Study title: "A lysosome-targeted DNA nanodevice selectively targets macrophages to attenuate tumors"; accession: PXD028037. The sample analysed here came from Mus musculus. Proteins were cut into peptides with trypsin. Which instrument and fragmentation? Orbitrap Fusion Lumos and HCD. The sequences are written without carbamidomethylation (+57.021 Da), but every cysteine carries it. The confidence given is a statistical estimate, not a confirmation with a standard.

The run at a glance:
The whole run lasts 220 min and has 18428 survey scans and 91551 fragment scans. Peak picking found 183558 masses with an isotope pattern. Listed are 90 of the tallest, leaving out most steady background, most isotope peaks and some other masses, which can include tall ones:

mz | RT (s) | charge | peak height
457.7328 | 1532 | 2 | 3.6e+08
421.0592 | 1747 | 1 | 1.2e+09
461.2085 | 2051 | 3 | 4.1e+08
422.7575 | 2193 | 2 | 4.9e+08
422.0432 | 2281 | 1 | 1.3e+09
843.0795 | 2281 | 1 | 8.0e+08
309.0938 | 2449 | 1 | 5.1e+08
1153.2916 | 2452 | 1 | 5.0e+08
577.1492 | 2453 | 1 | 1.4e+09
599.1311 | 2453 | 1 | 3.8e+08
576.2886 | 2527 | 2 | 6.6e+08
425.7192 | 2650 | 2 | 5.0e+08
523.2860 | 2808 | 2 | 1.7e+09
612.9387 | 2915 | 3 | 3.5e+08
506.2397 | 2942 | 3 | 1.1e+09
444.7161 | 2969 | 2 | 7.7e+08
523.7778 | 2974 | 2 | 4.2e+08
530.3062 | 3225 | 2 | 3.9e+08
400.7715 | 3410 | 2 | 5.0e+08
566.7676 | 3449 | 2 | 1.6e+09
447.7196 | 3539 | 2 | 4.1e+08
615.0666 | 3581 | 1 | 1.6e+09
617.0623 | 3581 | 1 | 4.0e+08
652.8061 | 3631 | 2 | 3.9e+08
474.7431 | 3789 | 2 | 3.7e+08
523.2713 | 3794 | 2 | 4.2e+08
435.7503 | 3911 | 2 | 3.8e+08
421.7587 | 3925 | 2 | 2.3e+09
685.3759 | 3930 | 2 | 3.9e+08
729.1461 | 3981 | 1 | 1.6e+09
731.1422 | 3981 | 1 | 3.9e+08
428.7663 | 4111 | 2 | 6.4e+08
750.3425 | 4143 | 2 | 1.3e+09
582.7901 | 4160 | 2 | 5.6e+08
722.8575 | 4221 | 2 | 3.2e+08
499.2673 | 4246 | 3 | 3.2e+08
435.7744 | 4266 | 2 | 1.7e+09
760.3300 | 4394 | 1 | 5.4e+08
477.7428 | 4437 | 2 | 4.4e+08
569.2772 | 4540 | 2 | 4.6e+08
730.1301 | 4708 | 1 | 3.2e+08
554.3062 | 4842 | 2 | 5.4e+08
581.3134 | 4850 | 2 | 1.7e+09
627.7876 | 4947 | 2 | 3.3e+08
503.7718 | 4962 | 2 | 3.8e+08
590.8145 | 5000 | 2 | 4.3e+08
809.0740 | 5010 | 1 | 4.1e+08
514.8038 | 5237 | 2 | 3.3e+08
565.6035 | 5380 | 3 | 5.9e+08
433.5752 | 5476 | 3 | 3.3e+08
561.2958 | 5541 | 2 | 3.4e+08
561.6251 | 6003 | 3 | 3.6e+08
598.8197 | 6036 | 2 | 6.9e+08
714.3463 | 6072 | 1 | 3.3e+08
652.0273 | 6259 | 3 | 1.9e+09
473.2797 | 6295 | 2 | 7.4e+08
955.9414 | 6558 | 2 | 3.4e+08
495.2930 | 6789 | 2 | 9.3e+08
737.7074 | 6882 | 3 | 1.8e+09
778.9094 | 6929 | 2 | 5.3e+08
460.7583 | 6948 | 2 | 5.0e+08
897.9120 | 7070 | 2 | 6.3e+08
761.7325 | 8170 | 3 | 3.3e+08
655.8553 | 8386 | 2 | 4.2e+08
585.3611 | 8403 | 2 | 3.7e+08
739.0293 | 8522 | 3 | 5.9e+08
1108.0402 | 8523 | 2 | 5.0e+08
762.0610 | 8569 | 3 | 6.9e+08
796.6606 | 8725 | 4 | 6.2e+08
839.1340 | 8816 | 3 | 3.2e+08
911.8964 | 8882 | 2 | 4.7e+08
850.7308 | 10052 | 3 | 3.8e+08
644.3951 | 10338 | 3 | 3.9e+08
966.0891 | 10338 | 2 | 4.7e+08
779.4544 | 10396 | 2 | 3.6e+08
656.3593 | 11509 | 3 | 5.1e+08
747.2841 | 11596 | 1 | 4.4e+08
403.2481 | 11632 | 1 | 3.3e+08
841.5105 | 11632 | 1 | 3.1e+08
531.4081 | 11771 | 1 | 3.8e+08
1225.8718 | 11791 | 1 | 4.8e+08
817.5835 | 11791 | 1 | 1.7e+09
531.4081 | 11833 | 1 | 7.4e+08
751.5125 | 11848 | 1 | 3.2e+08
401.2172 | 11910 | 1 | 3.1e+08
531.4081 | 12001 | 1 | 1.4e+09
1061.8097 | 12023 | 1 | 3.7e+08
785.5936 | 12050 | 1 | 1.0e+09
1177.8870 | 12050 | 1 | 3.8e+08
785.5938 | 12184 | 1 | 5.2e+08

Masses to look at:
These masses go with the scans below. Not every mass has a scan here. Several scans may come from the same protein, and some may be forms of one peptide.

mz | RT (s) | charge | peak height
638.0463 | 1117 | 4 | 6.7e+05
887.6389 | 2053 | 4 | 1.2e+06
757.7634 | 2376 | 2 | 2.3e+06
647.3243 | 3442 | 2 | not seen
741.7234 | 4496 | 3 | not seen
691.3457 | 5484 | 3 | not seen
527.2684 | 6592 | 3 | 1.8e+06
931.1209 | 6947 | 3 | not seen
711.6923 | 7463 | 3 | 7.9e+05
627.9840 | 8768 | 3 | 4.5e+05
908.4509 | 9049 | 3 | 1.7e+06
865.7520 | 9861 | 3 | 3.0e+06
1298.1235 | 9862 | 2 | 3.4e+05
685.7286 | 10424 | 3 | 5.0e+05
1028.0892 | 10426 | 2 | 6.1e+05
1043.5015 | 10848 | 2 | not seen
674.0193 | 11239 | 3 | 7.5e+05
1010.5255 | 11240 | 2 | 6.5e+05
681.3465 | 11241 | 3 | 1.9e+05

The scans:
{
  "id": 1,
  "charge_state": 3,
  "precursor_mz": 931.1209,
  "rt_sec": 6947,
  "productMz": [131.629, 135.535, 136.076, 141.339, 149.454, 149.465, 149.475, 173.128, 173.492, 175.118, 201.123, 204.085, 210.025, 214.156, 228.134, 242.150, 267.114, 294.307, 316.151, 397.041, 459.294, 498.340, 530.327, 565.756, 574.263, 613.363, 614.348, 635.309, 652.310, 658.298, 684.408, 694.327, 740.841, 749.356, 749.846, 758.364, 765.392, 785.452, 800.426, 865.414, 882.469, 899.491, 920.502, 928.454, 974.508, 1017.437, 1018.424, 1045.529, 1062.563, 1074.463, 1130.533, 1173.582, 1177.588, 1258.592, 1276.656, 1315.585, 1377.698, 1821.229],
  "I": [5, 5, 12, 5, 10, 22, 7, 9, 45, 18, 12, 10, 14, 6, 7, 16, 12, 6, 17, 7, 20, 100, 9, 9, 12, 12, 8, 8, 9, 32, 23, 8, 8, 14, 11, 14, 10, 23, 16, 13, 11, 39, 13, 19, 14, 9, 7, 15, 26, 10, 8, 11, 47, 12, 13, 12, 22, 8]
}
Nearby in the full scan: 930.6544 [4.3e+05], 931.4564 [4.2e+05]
Rank 1: IQGSEHLYSDQGVTVDYNTADPLIR, high
From: Tensin-3 (Tns3, Q5SSZ5)
Peaks accounted for: y_4 at 498.340 | y_10 at 1177.588 | y_8 at 899.491 | b_12++ at 658.298 | y_9 at 1062.563 | y_7 at 785.452 | y_6 at 684.408 | y_12 at 1377.698 | b_8 at 928.454 | y_1 at 175.118 | int. TVD at 316.151 | b_2 at 242.150 | y_9-NH3 at 1045.529 | b_14-H2O++ at 749.356 | b_14++ at 758.364 | y_11 at 1276.656 | b_16++ at 865.414 | b_12 at 1315.585 | int. VT at 201.123 | Y immonium at 136.076 | b_11 at 1258.592 | y_5 at 613.363 | y_8-NH3 at 882.469 | b_14-NH3++ at 749.846 | b_7 at 765.392 | b_6 at 652.310 | b_10++ at 565.756 | int. VT-CO at 173.128 | b_10 at 1130.533 | a_2 at 214.156

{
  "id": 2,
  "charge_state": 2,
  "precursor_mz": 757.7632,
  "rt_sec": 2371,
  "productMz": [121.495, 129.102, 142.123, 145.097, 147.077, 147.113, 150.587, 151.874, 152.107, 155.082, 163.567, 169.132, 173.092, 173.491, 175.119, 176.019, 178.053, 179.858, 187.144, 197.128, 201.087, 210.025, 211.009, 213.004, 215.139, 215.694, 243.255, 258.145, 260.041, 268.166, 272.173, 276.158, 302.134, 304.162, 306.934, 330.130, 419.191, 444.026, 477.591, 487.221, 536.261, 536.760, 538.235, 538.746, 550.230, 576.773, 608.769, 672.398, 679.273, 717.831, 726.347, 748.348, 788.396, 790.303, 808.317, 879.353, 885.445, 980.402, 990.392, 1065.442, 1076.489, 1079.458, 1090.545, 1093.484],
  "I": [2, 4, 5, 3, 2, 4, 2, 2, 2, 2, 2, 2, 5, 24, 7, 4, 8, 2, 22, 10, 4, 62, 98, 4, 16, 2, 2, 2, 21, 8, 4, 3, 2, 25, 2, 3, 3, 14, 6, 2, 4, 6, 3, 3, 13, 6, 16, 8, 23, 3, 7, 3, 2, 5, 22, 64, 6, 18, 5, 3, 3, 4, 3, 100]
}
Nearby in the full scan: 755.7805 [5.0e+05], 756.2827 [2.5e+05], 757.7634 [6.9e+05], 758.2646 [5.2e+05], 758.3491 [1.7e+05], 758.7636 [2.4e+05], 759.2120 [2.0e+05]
Rank 1: unidentified

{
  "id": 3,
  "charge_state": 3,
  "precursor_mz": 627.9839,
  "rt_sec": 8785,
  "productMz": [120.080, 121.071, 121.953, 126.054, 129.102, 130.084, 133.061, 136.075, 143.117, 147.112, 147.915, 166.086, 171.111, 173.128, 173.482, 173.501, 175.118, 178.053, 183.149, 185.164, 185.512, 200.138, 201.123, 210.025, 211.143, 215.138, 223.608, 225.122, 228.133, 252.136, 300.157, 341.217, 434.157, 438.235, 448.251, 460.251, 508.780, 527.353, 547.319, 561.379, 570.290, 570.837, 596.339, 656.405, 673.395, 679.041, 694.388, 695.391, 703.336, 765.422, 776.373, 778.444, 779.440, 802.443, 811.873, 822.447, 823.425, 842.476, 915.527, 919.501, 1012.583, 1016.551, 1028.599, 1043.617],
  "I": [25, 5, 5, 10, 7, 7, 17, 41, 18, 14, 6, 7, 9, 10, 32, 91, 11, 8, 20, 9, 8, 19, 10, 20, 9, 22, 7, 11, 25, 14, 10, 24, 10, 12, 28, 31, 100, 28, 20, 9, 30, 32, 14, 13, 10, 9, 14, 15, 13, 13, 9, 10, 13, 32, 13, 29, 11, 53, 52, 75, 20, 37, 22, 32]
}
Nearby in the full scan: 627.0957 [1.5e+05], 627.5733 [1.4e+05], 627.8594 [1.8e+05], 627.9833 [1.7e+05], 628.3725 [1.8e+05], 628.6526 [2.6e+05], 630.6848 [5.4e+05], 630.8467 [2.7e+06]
Rank 1: GLVCCLYPPGAFVSVSR, high
From: Phospholipase A-2-activating protein (Plaa, P27612)
Peaks accounted for: y_10++ at 508.780 | y_9 at 919.501 | Y immonium at 136.075 | y_10 at 1016.551 | y_9++ at 460.251 | y_8 at 822.447 | y_4 at 448.251 | F immonium at 120.080 | y_5 at 547.319 | a_2 at 143.117 | y_6 at 694.388 | int. PPG at 252.136 | y_7 at 765.422 | b_6 at 703.336 | y_1 at 175.118 | b_2 at 171.111
Likely interfering peptide: ELGIWEPLAVK (2+), giving y_1 at 147.112 | b_3 at 300.157 | y_5 at 527.353 | y_7 at 842.476 | y_9 at 1012.583

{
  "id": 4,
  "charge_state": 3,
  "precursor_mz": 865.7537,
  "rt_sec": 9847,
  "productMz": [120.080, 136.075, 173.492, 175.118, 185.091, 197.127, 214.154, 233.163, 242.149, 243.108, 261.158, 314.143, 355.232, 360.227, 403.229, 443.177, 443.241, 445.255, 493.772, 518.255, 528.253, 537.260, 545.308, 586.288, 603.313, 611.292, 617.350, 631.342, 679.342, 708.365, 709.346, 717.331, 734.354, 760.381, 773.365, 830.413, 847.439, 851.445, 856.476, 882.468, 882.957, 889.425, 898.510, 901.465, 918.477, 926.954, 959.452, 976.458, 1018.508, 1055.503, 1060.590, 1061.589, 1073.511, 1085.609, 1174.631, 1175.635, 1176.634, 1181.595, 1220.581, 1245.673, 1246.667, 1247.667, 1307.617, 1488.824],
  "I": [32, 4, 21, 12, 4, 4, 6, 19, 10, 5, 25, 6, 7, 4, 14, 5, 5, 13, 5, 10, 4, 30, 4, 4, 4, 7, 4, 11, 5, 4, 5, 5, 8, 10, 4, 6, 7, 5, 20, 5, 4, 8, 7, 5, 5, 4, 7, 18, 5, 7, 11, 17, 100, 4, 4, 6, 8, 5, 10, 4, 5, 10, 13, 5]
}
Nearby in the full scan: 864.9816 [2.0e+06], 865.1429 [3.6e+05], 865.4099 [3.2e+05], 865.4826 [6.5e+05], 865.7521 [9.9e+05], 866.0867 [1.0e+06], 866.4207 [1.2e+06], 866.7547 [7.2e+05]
Rank 1: FLVENMLANQQSFPSEEIDLDR, high
From: Ras-related protein Rab-32 (Rab32, Q9CZE3)
Peaks accounted for: y_9 at 1073.511 | F immonium at 120.080 | y_9++ at 537.260 | b_2 at 261.158 | a_2 at 233.163 | y_8 at 976.458 | y_3 at 403.229 | y_11 at 1307.617 | y_1 at 175.118 | y_5 at 631.342 | y_6 at 760.381 | y_10 at 1220.581 | y_4 at 518.255 | b_6 at 734.354 | y_7 at 889.425 | b_7 at 847.439 | y_9-H2O at 1055.503 | b_7-NH3 at 830.413 | b_8 at 918.477 | int. NQ at 243.108 | b_6-NH3 at 717.331 | int. PSEE at 443.177 | b_5-NH3 at 586.288 | b_5 at 603.313 | b_3 at 360.227 | y_9-H2O++ at 528.253 | int. PS at 185.091 | y_13-H2O++ at 773.365

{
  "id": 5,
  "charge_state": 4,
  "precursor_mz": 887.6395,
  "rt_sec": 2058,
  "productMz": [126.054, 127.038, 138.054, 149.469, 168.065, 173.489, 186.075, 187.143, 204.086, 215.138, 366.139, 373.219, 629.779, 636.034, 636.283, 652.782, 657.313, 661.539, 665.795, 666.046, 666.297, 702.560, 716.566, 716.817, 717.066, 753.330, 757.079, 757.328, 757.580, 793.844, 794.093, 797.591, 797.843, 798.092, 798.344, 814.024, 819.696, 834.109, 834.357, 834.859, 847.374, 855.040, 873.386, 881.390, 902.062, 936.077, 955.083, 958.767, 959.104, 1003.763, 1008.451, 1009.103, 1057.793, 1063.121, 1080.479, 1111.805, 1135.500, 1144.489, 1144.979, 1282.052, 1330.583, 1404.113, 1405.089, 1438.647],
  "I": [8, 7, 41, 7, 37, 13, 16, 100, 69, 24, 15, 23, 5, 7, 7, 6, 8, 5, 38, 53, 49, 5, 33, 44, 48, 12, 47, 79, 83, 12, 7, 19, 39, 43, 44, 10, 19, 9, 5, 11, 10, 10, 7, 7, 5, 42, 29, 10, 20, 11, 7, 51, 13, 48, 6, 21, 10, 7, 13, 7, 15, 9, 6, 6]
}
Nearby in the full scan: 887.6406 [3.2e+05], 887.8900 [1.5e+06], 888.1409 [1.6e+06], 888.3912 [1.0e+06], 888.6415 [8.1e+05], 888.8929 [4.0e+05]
Rank 1: none found

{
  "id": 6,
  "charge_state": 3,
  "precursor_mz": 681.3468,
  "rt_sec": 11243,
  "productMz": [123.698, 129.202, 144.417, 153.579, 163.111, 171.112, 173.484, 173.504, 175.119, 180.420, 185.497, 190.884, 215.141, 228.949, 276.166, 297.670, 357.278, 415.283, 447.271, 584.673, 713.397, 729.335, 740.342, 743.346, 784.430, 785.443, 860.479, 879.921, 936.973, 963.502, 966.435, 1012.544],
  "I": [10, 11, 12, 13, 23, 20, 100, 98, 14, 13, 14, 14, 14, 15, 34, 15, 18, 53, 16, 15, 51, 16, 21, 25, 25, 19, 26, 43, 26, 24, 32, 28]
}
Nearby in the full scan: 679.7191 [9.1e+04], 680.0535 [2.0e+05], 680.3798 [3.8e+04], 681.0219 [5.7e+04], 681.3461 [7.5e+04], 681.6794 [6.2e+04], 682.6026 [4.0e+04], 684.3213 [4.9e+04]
Rank 1: AVITSLLDQIPEMFADTR + a sodium ion in place of a proton (+21.982 Da) (site open), low
From: SEC24 homolog C, COPII coat complex component (Sec24c, G3X972), if the peptide is right
Peaks accounted for: y_15++ at 879.921 | y_2 at 276.166 | y_8 at 966.435 | b_9 at 963.502 | y_6 at 740.342 | b_2 at 171.112 | y_12++ at 729.335 | y_1 at 175.119

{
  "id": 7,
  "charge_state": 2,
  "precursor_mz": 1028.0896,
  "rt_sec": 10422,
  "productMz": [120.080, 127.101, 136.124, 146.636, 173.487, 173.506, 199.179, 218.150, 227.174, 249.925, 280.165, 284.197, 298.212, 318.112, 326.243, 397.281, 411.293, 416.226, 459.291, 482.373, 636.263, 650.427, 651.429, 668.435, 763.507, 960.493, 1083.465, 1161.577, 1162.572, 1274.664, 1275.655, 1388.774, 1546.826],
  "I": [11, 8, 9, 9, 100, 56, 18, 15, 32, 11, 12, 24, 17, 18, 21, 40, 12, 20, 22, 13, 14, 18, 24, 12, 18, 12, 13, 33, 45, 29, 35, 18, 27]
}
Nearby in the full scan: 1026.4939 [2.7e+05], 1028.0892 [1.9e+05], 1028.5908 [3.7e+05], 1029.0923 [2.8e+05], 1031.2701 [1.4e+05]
Rank 1: LLVALGTLISDDSNAIQLAK, fairly high
From: Phospholipase A-2-activating protein (Plaa, P27612)
Peaks accounted for: y_11 isotope at 1162.572 | b_4 at 397.281 | y_11 at 1161.577 | b_2 at 227.174 | y_12 at 1274.664 | int. LVA at 284.197 | y_4 at 459.291 | b_3 at 326.243 | a_2 at 199.179 | b_7-H2O at 650.427 | b_8-H2O at 763.507 | y_2 at 218.150 | b_7 at 668.435

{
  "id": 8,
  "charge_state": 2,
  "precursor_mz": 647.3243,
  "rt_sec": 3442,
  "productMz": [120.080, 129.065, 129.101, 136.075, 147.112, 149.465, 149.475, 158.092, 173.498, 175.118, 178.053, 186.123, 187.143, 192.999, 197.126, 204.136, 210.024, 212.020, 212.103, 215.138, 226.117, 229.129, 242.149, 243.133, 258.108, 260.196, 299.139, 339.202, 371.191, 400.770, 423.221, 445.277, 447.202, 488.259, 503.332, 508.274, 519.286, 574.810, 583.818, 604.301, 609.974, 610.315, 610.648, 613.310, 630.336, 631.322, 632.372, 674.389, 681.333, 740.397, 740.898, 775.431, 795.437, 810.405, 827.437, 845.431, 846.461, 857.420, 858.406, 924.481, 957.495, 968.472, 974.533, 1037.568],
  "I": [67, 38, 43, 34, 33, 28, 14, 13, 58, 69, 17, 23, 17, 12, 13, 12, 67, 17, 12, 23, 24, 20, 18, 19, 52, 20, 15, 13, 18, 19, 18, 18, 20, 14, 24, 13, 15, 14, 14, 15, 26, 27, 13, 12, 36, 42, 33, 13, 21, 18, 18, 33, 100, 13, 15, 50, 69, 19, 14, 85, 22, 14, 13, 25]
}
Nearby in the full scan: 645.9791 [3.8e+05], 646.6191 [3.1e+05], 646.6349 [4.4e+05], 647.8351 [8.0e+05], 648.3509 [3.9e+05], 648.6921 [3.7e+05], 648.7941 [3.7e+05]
Rank 1: DGFQATTQGQLK, high
From: Dedicator of cytokinesis protein 1 (Dock1, Q8BUR4)
Peaks accounted for: y_8 at 846.461 | F immonium at 120.080 | y_1-H2O at 129.101 | y_7 at 775.431 | y_1 at 147.112 | y_9-NH3 at 957.495 | y_2 at 260.196 | y_4 at 445.277 | y_9 at 974.533 | y_6 at 674.389
Likely interfering peptide: GAELEYESLKR (2+), giving b_2 at 129.065 | y_1 at 175.118 | b_3 at 258.108 | b_4 at 371.191 | y_4 at 503.332 | y_5 at 632.372 | y_6 at 795.437 | y_7 at 924.481 | y_8 at 1037.568

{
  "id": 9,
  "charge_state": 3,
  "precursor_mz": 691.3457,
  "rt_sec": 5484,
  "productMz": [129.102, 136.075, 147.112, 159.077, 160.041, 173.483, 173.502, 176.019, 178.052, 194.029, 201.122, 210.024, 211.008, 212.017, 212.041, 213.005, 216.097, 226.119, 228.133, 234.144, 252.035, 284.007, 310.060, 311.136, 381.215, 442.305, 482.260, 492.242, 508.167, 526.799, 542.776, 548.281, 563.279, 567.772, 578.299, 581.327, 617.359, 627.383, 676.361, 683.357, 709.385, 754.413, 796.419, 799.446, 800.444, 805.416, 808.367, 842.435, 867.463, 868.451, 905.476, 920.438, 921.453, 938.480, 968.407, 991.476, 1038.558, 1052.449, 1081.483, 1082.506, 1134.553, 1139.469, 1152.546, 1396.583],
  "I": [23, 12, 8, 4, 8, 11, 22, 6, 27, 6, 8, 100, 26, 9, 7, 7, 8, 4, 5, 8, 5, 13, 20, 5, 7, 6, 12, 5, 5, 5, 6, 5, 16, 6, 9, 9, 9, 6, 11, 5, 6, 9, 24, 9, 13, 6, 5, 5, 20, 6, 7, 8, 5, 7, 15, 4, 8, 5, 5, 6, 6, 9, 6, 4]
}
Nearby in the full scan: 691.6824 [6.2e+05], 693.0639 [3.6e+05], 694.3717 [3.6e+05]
Rank 1: KLSIGQYDNDAASQVTFSK, high
From: Tensin-3 (Tns3, Q5SSZ5)
Peaks accounted for: y_7 at 796.419 | y_1-H2O at 129.102 | y_8 at 867.463 | Y immonium at 136.075 | y_4 at 482.260 | y_5 at 581.327 | y_1 at 147.112 | y_2 at 234.144 | y_3 at 381.215 | b_8 at 905.476 | y_9 at 938.480 | b_10++ at 567.772 | b_4 at 442.305 | b_10 at 1134.553 | y_6 at 709.385 | b_6 at 627.383 | y_9-NH3 at 921.453 | int. YDND at 508.167

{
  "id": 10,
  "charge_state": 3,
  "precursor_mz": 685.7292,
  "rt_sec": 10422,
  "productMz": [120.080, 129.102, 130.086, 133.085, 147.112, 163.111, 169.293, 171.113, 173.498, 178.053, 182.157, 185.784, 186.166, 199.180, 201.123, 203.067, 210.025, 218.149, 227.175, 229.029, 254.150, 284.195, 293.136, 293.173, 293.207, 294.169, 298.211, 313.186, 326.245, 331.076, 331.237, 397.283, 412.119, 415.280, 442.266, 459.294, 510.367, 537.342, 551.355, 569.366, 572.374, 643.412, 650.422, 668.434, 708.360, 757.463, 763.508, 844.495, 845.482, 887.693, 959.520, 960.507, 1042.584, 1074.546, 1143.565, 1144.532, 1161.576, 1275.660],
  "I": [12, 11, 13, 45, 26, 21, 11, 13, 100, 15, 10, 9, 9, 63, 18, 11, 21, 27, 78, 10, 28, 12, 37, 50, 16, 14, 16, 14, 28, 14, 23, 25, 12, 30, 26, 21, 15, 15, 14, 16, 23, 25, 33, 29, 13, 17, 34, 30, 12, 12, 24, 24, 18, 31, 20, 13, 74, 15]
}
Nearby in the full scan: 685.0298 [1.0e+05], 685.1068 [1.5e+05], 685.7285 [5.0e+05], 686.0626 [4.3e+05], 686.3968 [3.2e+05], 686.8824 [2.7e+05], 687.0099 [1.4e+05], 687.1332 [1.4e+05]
The same neutral mass as scan 7, at another charge and at about the same time. The peaks in common include scan 7's b_2, b_3, b_4, b_7, y_2, y_4 and y_11.
Rank 1: LLVALGTLISDDSNAIQLAK, high
From: Phospholipase A-2-activating protein (Plaa, P27612)
Peaks accounted for: b_2 at 227.175 | y_11 at 1161.576 | a_2 at 199.180 | b_8-H2O at 763.508 | b_7-H2O at 650.422 | y_10 at 1074.546 | y_8 at 844.495 | b_7 at 668.434 | b_3 at 326.245 | y_2 at 218.149 | y_4-NH3 at 442.266 | y_1 at 147.112 | b_4 at 397.283 | y_6 at 643.412 | y_9 at 959.520 | y_3 at 331.237 | y_5 at 572.374 | y_4 at 459.294 | y_11-H2O at 1143.565 | y_2-NH3 at 201.123 | y_7 at 757.463 | b_5 at 510.367 | int. AIQ at 313.186 | int. VA at 171.113 | y_1-NH3 at 130.086 | y_11-NH3 at 1144.532 | int. LVA at 284.195 | int. SD at 203.067 | y_1-H2O at 129.102

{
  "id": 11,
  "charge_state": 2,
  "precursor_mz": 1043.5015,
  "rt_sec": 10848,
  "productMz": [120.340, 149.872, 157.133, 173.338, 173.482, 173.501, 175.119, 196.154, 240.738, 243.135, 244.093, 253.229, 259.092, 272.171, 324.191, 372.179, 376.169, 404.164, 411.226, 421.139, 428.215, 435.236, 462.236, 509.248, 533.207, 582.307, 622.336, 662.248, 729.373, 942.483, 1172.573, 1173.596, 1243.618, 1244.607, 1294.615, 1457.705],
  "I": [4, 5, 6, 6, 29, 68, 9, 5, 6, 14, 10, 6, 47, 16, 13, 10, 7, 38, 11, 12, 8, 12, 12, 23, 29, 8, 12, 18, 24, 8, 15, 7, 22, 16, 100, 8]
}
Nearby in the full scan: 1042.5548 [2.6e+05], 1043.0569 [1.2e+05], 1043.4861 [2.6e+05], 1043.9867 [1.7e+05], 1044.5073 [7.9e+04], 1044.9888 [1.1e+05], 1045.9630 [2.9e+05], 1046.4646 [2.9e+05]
Rank 1: [-17.0265]-QLVSSMDVAETNVFFYPR, high
From: SEC24 homolog C, COPII coat complex component (Sec24c, G3X972)
Peaks accounted for: y_5 at 729.373 | y_10 at 1243.618 | y_2 at 272.171 | y_9 at 1172.573 | b_3 at 324.191 | int. TNVF at 462.236 | y_3 at 435.236 | int. SSMD at 421.139 | b_4 at 411.226 | y_1 at 175.119 | y_12 at 1457.705 | y_7 at 942.483 | y_4 at 582.307

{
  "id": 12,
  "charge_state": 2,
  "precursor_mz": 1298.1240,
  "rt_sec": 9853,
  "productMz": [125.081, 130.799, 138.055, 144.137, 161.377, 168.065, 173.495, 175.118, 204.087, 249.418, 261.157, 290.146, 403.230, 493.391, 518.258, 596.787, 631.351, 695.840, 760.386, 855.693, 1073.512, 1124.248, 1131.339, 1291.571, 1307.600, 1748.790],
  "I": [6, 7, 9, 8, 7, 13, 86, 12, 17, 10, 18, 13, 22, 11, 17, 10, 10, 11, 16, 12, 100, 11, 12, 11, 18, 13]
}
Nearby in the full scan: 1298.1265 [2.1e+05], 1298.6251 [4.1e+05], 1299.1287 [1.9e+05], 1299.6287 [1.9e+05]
The same neutral mass as scan 4, in a different charge state and at about the same time. Shared peaks include that scan's b_2, y_1, y_3, y_4, y_5, y_6, y_9 and y_11.
Rank 1: FLVENMLANQQSFPSEEIDLDR, fairly high
From: Ras-related protein Rab-32 (Rab32, Q9CZE3)
Peaks accounted for: y_9 at 1073.512 | y_3 at 403.230 | b_2 at 261.157 | y_11 at 1307.600 | y_4 at 518.258 | y_6 at 760.386 | y_15 at 1748.790 | y_2 at 290.146 | y_1 at 175.118 | y_5 at 631.351

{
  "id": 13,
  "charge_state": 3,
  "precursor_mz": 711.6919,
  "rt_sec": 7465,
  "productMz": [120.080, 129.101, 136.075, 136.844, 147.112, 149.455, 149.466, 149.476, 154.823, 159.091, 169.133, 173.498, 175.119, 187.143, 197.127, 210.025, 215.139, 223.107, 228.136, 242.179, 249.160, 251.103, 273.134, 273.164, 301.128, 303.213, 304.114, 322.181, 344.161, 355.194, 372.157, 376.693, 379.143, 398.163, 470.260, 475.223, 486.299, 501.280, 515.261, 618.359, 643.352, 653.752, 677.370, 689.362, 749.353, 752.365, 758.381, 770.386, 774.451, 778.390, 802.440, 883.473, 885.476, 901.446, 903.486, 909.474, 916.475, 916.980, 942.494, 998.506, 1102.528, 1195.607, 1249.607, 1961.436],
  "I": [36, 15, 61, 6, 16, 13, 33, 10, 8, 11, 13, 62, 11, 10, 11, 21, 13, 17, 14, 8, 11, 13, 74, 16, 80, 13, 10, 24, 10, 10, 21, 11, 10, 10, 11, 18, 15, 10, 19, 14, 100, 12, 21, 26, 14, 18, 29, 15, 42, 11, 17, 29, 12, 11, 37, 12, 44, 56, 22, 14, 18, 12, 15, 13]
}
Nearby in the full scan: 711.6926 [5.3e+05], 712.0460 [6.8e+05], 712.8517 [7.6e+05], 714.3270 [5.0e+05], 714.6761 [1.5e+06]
Rank 1: HYPVSSVIFCALDPQDRK isolated at M+1, high
From: Tensin-3 (Tns3, Q5SSZ5)
Peaks accounted for: y_5 at 643.352 | b_2 at 301.128 | a_2 at 273.134 | Y immonium at 136.075 | y_16++ isotope at 916.980 | y_16++ at 916.475 | F immonium at 120.080 | y_6 at 758.381 | b_8 at 883.473 | y_5++ at 322.181 | y_8 at 942.494 | b_7-H2O at 752.365 | y_9 at 1102.528 | y_1 at 147.112 | b_7 at 770.386 | y_10 at 1249.607 | y_1-H2O at 129.101 | y_2 at 303.213 | int. PV-CO at 169.133 | b_7-H2O++ at 376.693 | int. PV at 197.127 | int. PVSSV at 470.260 | int. FCA at 379.143

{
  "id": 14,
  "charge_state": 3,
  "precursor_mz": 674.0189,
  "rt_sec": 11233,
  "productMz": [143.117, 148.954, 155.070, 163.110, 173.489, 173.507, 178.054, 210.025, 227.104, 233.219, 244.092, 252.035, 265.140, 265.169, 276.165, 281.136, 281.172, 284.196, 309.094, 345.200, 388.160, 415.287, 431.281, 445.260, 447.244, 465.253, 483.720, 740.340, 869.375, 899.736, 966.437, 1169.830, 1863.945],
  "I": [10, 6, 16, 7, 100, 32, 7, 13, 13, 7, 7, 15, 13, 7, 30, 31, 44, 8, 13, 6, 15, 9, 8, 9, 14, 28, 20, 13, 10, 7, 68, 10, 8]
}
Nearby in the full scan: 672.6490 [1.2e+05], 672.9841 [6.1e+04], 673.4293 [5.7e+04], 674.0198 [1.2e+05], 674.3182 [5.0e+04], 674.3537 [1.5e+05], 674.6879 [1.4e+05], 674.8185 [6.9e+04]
Rank 1: AVITSLLDQIPEMFADTR, fairly high
From: SEC24 homolog C, COPII coat complex component (Sec24c, G3X972)
Peaks accounted for: y_8 at 966.437 | y_2 at 276.165 | y_8++ at 483.720 | y_6 at 740.340 | y_7 at 869.375 | a_2 at 143.117 | b_3 at 284.196

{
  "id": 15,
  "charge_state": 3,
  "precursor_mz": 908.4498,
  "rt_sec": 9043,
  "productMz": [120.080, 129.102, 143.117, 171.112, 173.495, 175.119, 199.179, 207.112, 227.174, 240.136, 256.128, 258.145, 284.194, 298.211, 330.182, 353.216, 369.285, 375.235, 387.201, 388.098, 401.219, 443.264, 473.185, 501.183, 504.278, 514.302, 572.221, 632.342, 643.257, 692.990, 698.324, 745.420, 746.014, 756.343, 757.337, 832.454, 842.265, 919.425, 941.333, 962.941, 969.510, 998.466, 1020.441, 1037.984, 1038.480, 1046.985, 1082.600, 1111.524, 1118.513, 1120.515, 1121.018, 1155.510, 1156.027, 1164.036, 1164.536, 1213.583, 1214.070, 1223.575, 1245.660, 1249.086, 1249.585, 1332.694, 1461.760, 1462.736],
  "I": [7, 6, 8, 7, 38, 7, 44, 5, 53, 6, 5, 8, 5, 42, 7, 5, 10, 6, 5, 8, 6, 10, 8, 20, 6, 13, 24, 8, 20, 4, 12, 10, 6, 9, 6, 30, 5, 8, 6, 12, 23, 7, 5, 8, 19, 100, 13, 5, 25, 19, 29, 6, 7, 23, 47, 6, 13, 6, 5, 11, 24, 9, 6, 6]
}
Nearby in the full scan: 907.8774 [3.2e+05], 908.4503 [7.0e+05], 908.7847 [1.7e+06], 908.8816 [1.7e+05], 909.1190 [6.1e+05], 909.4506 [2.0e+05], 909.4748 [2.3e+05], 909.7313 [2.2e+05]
Rank 1: IIAVSFPASCSEESYLHSLQEVTR, high
From: Tensin-3 (Tns3, Q5SSZ5)
Peaks accounted for: y_18++ at 1046.985 | b_2 at 227.174 | y_20++ isotope at 1164.536 | a_2 at 199.179 | b_3 at 298.211 | y_7 at 832.454 | y_19++ isotope at 1121.018 | y_22++ isotope at 1249.585 | y_20++ at 1164.036 | y_8 at 969.510 | y_18-NH3++ at 1038.480 | y_19++ at 1120.515 | y_9 at 1082.600 | y_16++ at 962.941 | y_22++ at 1249.086 | y_6 at 745.420 | y_11 at 1332.694 | int. AV-CO at 143.117 | int. AVS at 258.145 | y_18-H2O++ at 1037.984 | y_15++ at 919.425 | y_5 at 632.342 | y_17++ at 998.466 | int. AV at 171.112 | F immonium at 120.080 | y_1 at 175.119 | y_3 at 375.235 | y_20-NH3++ at 1155.510 | int. AVS-H2O at 240.136 | y_21++ at 1213.583 | y_4 at 504.278 | y_10 at 1245.660 | int. PAS at 256.128 | y_19-H2O++ at 1111.524

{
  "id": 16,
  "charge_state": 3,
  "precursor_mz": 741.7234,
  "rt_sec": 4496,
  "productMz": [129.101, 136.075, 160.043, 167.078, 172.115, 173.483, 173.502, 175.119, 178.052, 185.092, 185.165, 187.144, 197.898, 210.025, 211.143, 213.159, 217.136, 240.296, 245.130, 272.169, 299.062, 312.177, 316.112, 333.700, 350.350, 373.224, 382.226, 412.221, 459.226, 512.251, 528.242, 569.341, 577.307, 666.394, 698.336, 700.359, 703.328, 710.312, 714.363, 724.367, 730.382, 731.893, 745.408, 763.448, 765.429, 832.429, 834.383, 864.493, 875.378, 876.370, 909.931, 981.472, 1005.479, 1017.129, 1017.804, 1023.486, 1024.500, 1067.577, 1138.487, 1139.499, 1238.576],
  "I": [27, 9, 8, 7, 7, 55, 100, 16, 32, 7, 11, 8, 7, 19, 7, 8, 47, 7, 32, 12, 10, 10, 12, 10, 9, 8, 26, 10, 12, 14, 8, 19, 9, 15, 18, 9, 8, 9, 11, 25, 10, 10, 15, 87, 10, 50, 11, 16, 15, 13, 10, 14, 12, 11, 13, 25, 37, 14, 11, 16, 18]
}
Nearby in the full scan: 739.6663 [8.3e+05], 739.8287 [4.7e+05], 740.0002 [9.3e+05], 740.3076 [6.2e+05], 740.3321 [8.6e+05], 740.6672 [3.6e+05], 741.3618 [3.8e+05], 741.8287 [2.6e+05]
Rank 1: RFSVSPASPSSQQTPPPVTPR, high
From: Dedicator of cytokinesis protein 1 (Dock1, Q8BUR4)
Peaks accounted for: y_7 at 763.448 | b_8 at 832.429 | y_7++ at 382.226 | y_5 at 569.341 | y_8 at 864.493 | y_1 at 175.119 | y_6 at 666.394 | b_7 at 745.408 | y_2 at 272.169 | y_6++ at 333.700 | b_5 at 577.307 | int. PSSQQ at 528.242 | y_3 at 373.224

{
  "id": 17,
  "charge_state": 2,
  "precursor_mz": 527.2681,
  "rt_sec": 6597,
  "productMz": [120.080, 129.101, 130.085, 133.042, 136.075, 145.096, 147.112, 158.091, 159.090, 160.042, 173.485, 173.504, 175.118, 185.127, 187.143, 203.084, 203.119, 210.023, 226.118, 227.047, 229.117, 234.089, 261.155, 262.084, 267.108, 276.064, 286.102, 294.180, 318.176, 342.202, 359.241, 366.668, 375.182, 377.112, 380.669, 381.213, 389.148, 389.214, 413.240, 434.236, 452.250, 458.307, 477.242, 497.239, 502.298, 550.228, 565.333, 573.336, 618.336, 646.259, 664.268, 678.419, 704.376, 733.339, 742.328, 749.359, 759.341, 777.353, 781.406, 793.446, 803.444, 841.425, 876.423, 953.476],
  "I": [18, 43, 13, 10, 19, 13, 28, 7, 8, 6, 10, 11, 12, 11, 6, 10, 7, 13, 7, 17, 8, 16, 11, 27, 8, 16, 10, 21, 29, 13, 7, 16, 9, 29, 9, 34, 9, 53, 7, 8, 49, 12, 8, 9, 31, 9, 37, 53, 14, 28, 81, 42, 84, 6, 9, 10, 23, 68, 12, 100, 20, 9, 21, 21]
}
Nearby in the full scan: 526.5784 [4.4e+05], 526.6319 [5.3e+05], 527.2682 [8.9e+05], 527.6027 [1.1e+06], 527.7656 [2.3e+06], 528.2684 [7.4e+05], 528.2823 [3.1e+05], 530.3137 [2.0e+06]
Rank 1: unidentified
A peptide near this m/z would explain some peaks: TCDLLASFK (2+), giving y_1 at 147.112 | b_2 at 262.084 | y_2 at 294.180 | b_3 at 377.112 | y_3 at 381.213 | y_4 at 452.250 | y_5 at 565.333 | y_6 at 678.419 | y_7 at 793.446 | y_8 at 953.476

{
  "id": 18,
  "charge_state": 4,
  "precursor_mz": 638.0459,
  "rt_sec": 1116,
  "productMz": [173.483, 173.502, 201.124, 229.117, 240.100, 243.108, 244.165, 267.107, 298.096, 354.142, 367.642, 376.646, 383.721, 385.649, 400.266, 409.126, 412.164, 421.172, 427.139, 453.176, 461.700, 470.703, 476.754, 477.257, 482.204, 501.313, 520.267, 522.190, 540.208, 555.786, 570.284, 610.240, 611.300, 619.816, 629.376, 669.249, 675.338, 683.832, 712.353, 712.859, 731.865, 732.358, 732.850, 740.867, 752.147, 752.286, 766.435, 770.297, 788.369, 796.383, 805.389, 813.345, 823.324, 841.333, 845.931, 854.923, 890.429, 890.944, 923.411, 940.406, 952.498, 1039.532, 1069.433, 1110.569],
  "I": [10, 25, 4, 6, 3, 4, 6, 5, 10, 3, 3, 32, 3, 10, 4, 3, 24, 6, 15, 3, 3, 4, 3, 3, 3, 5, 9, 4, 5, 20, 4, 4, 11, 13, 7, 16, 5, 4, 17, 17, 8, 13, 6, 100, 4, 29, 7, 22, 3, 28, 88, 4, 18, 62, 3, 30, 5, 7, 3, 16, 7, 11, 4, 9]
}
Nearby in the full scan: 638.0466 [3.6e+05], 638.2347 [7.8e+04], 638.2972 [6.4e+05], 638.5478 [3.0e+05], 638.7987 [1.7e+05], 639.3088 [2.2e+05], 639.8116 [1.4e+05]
Rank 1: HEEGSETAVEGGQQASGEHQTRPK, high
From: Rho GTPase-activating protein 6 (Arhgap6, O54834)
Peaks accounted for: y_14++ at 740.867 | y_15++ at 805.389 | b_8 at 841.333 | b_7-H2O++ at 376.646 | y_16++ at 854.923 | b_7-H2O at 752.286 | y_15-H2O++ at 796.383 | b_8-H2O++ at 412.164 | b_7 at 770.297 | y_10++ at 555.786 | b_8-H2O at 823.324 | y_13++ isotope at 712.859 | y_13++ at 712.353 | b_6 at 669.249 | b_9 at 940.406 | y_14-NH3++ at 732.358 | y_11++ at 619.816 | y_9 at 1039.532 | y_11-NH3++ at 611.300 | b_7++ at 385.649 | y_10 at 1110.569 | y_9++ at 520.267 | y_14-H2O++ at 731.865 | y_6 at 766.435 | y_8 at 952.498 | y_5 at 629.376 | b_8++ at 421.172 | y_2 at 244.165 | int. VE at 229.117 | y_12-NH3++ at 675.338 | b_2 at 267.107 | y_4 at 501.313 | y_17++ at 890.429 | b_5 at 540.208 | y_12++ at 683.832 | y_16+++ at 570.284 | int. VE-CO at 201.124 | y_3 at 400.266 | int. GGQ at 243.108 | b_5-H2O at 522.190 | b_9++ at 470.703 | b_10 at 1069.433 | y_8++ isotope at 477.257 | y_8++ at 476.754 | y_16-H2O++ at 845.931 | b_4 at 453.176 | b_9-H2O++ at 461.700 | y_6++ at 383.721

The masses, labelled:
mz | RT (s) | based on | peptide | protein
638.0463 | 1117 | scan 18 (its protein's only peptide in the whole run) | HEEGSETAVEGGQQASGEHQTRPK | Arhgap6 (rests on one peptide)
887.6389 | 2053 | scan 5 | no label | -
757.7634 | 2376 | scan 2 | no label | -
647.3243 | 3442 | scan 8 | DGFQATTQGQLK | Dock1
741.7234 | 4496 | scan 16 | RFSVSPASPSSQQTPPPVTPR | Dock1
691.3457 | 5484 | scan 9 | KLSIGQYDNDAASQVTFSK | Tns3
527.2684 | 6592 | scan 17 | no label | -
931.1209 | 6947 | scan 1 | IQGSEHLYSDQGVTVDYNTADPLIR | Tns3
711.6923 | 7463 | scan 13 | HYPVSSVIFCALDPQDRK isolated at M+1 | Tns3
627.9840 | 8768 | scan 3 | GLVCCLYPPGAFVSVSR | Plaa
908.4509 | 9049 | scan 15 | IIAVSFPASCSEESYLHSLQEVTR | Tns3
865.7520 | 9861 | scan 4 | FLVENMLANQQSFPSEEIDLDR | Rab32
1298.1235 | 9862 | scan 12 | FLVENMLANQQSFPSEEIDLDR | Rab32
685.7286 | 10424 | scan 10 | LLVALGTLISDDSNAIQLAK | Plaa
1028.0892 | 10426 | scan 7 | LLVALGTLISDDSNAIQLAK | Plaa
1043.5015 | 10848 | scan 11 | [-17.0265]-QLVSSMDVAETNVFFYPR | Sec24c
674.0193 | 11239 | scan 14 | AVITSLLDQIPEMFADTR | Sec24c
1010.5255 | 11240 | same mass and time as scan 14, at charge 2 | AVITSLLDQIPEMFADTR | Sec24c
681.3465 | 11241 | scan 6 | AVITSLLDQIPEMFADTR with a sodium ion in place of a proton (+21.982 Da); the site is not settled (only a guess) | Sec24c, if the peptide is right

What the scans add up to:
- Scans 1, 9, 13 and 15: 4 peptides of Tensin-3 (Tns3, Q5SSZ5). These scans cover residues 16-39, 305-329, 767-785 and 1367-1384 of its 1440 residues.
- Scans 3, 7 and 10: 2 peptides of Phospholipase A-2-activating protein (Plaa, P27612). These scans cover residues 23-39 and 744-763 of its 794 residues.
- Scans 8 and 16: 2 peptides of Dedicator of cytokinesis protein 1 (Dock1, Q8BUR4). These scans cover residues 1262-1273 and 1754-1774 of its 1865 residues.
- Scans 11 and 14: 2 peptides of SEC24 homolog C, COPII coat complex component (Sec24c, G3X972). These scans cover residues 598-615 and 935-952 of its 1096 residues. Scan 6 may belong here too.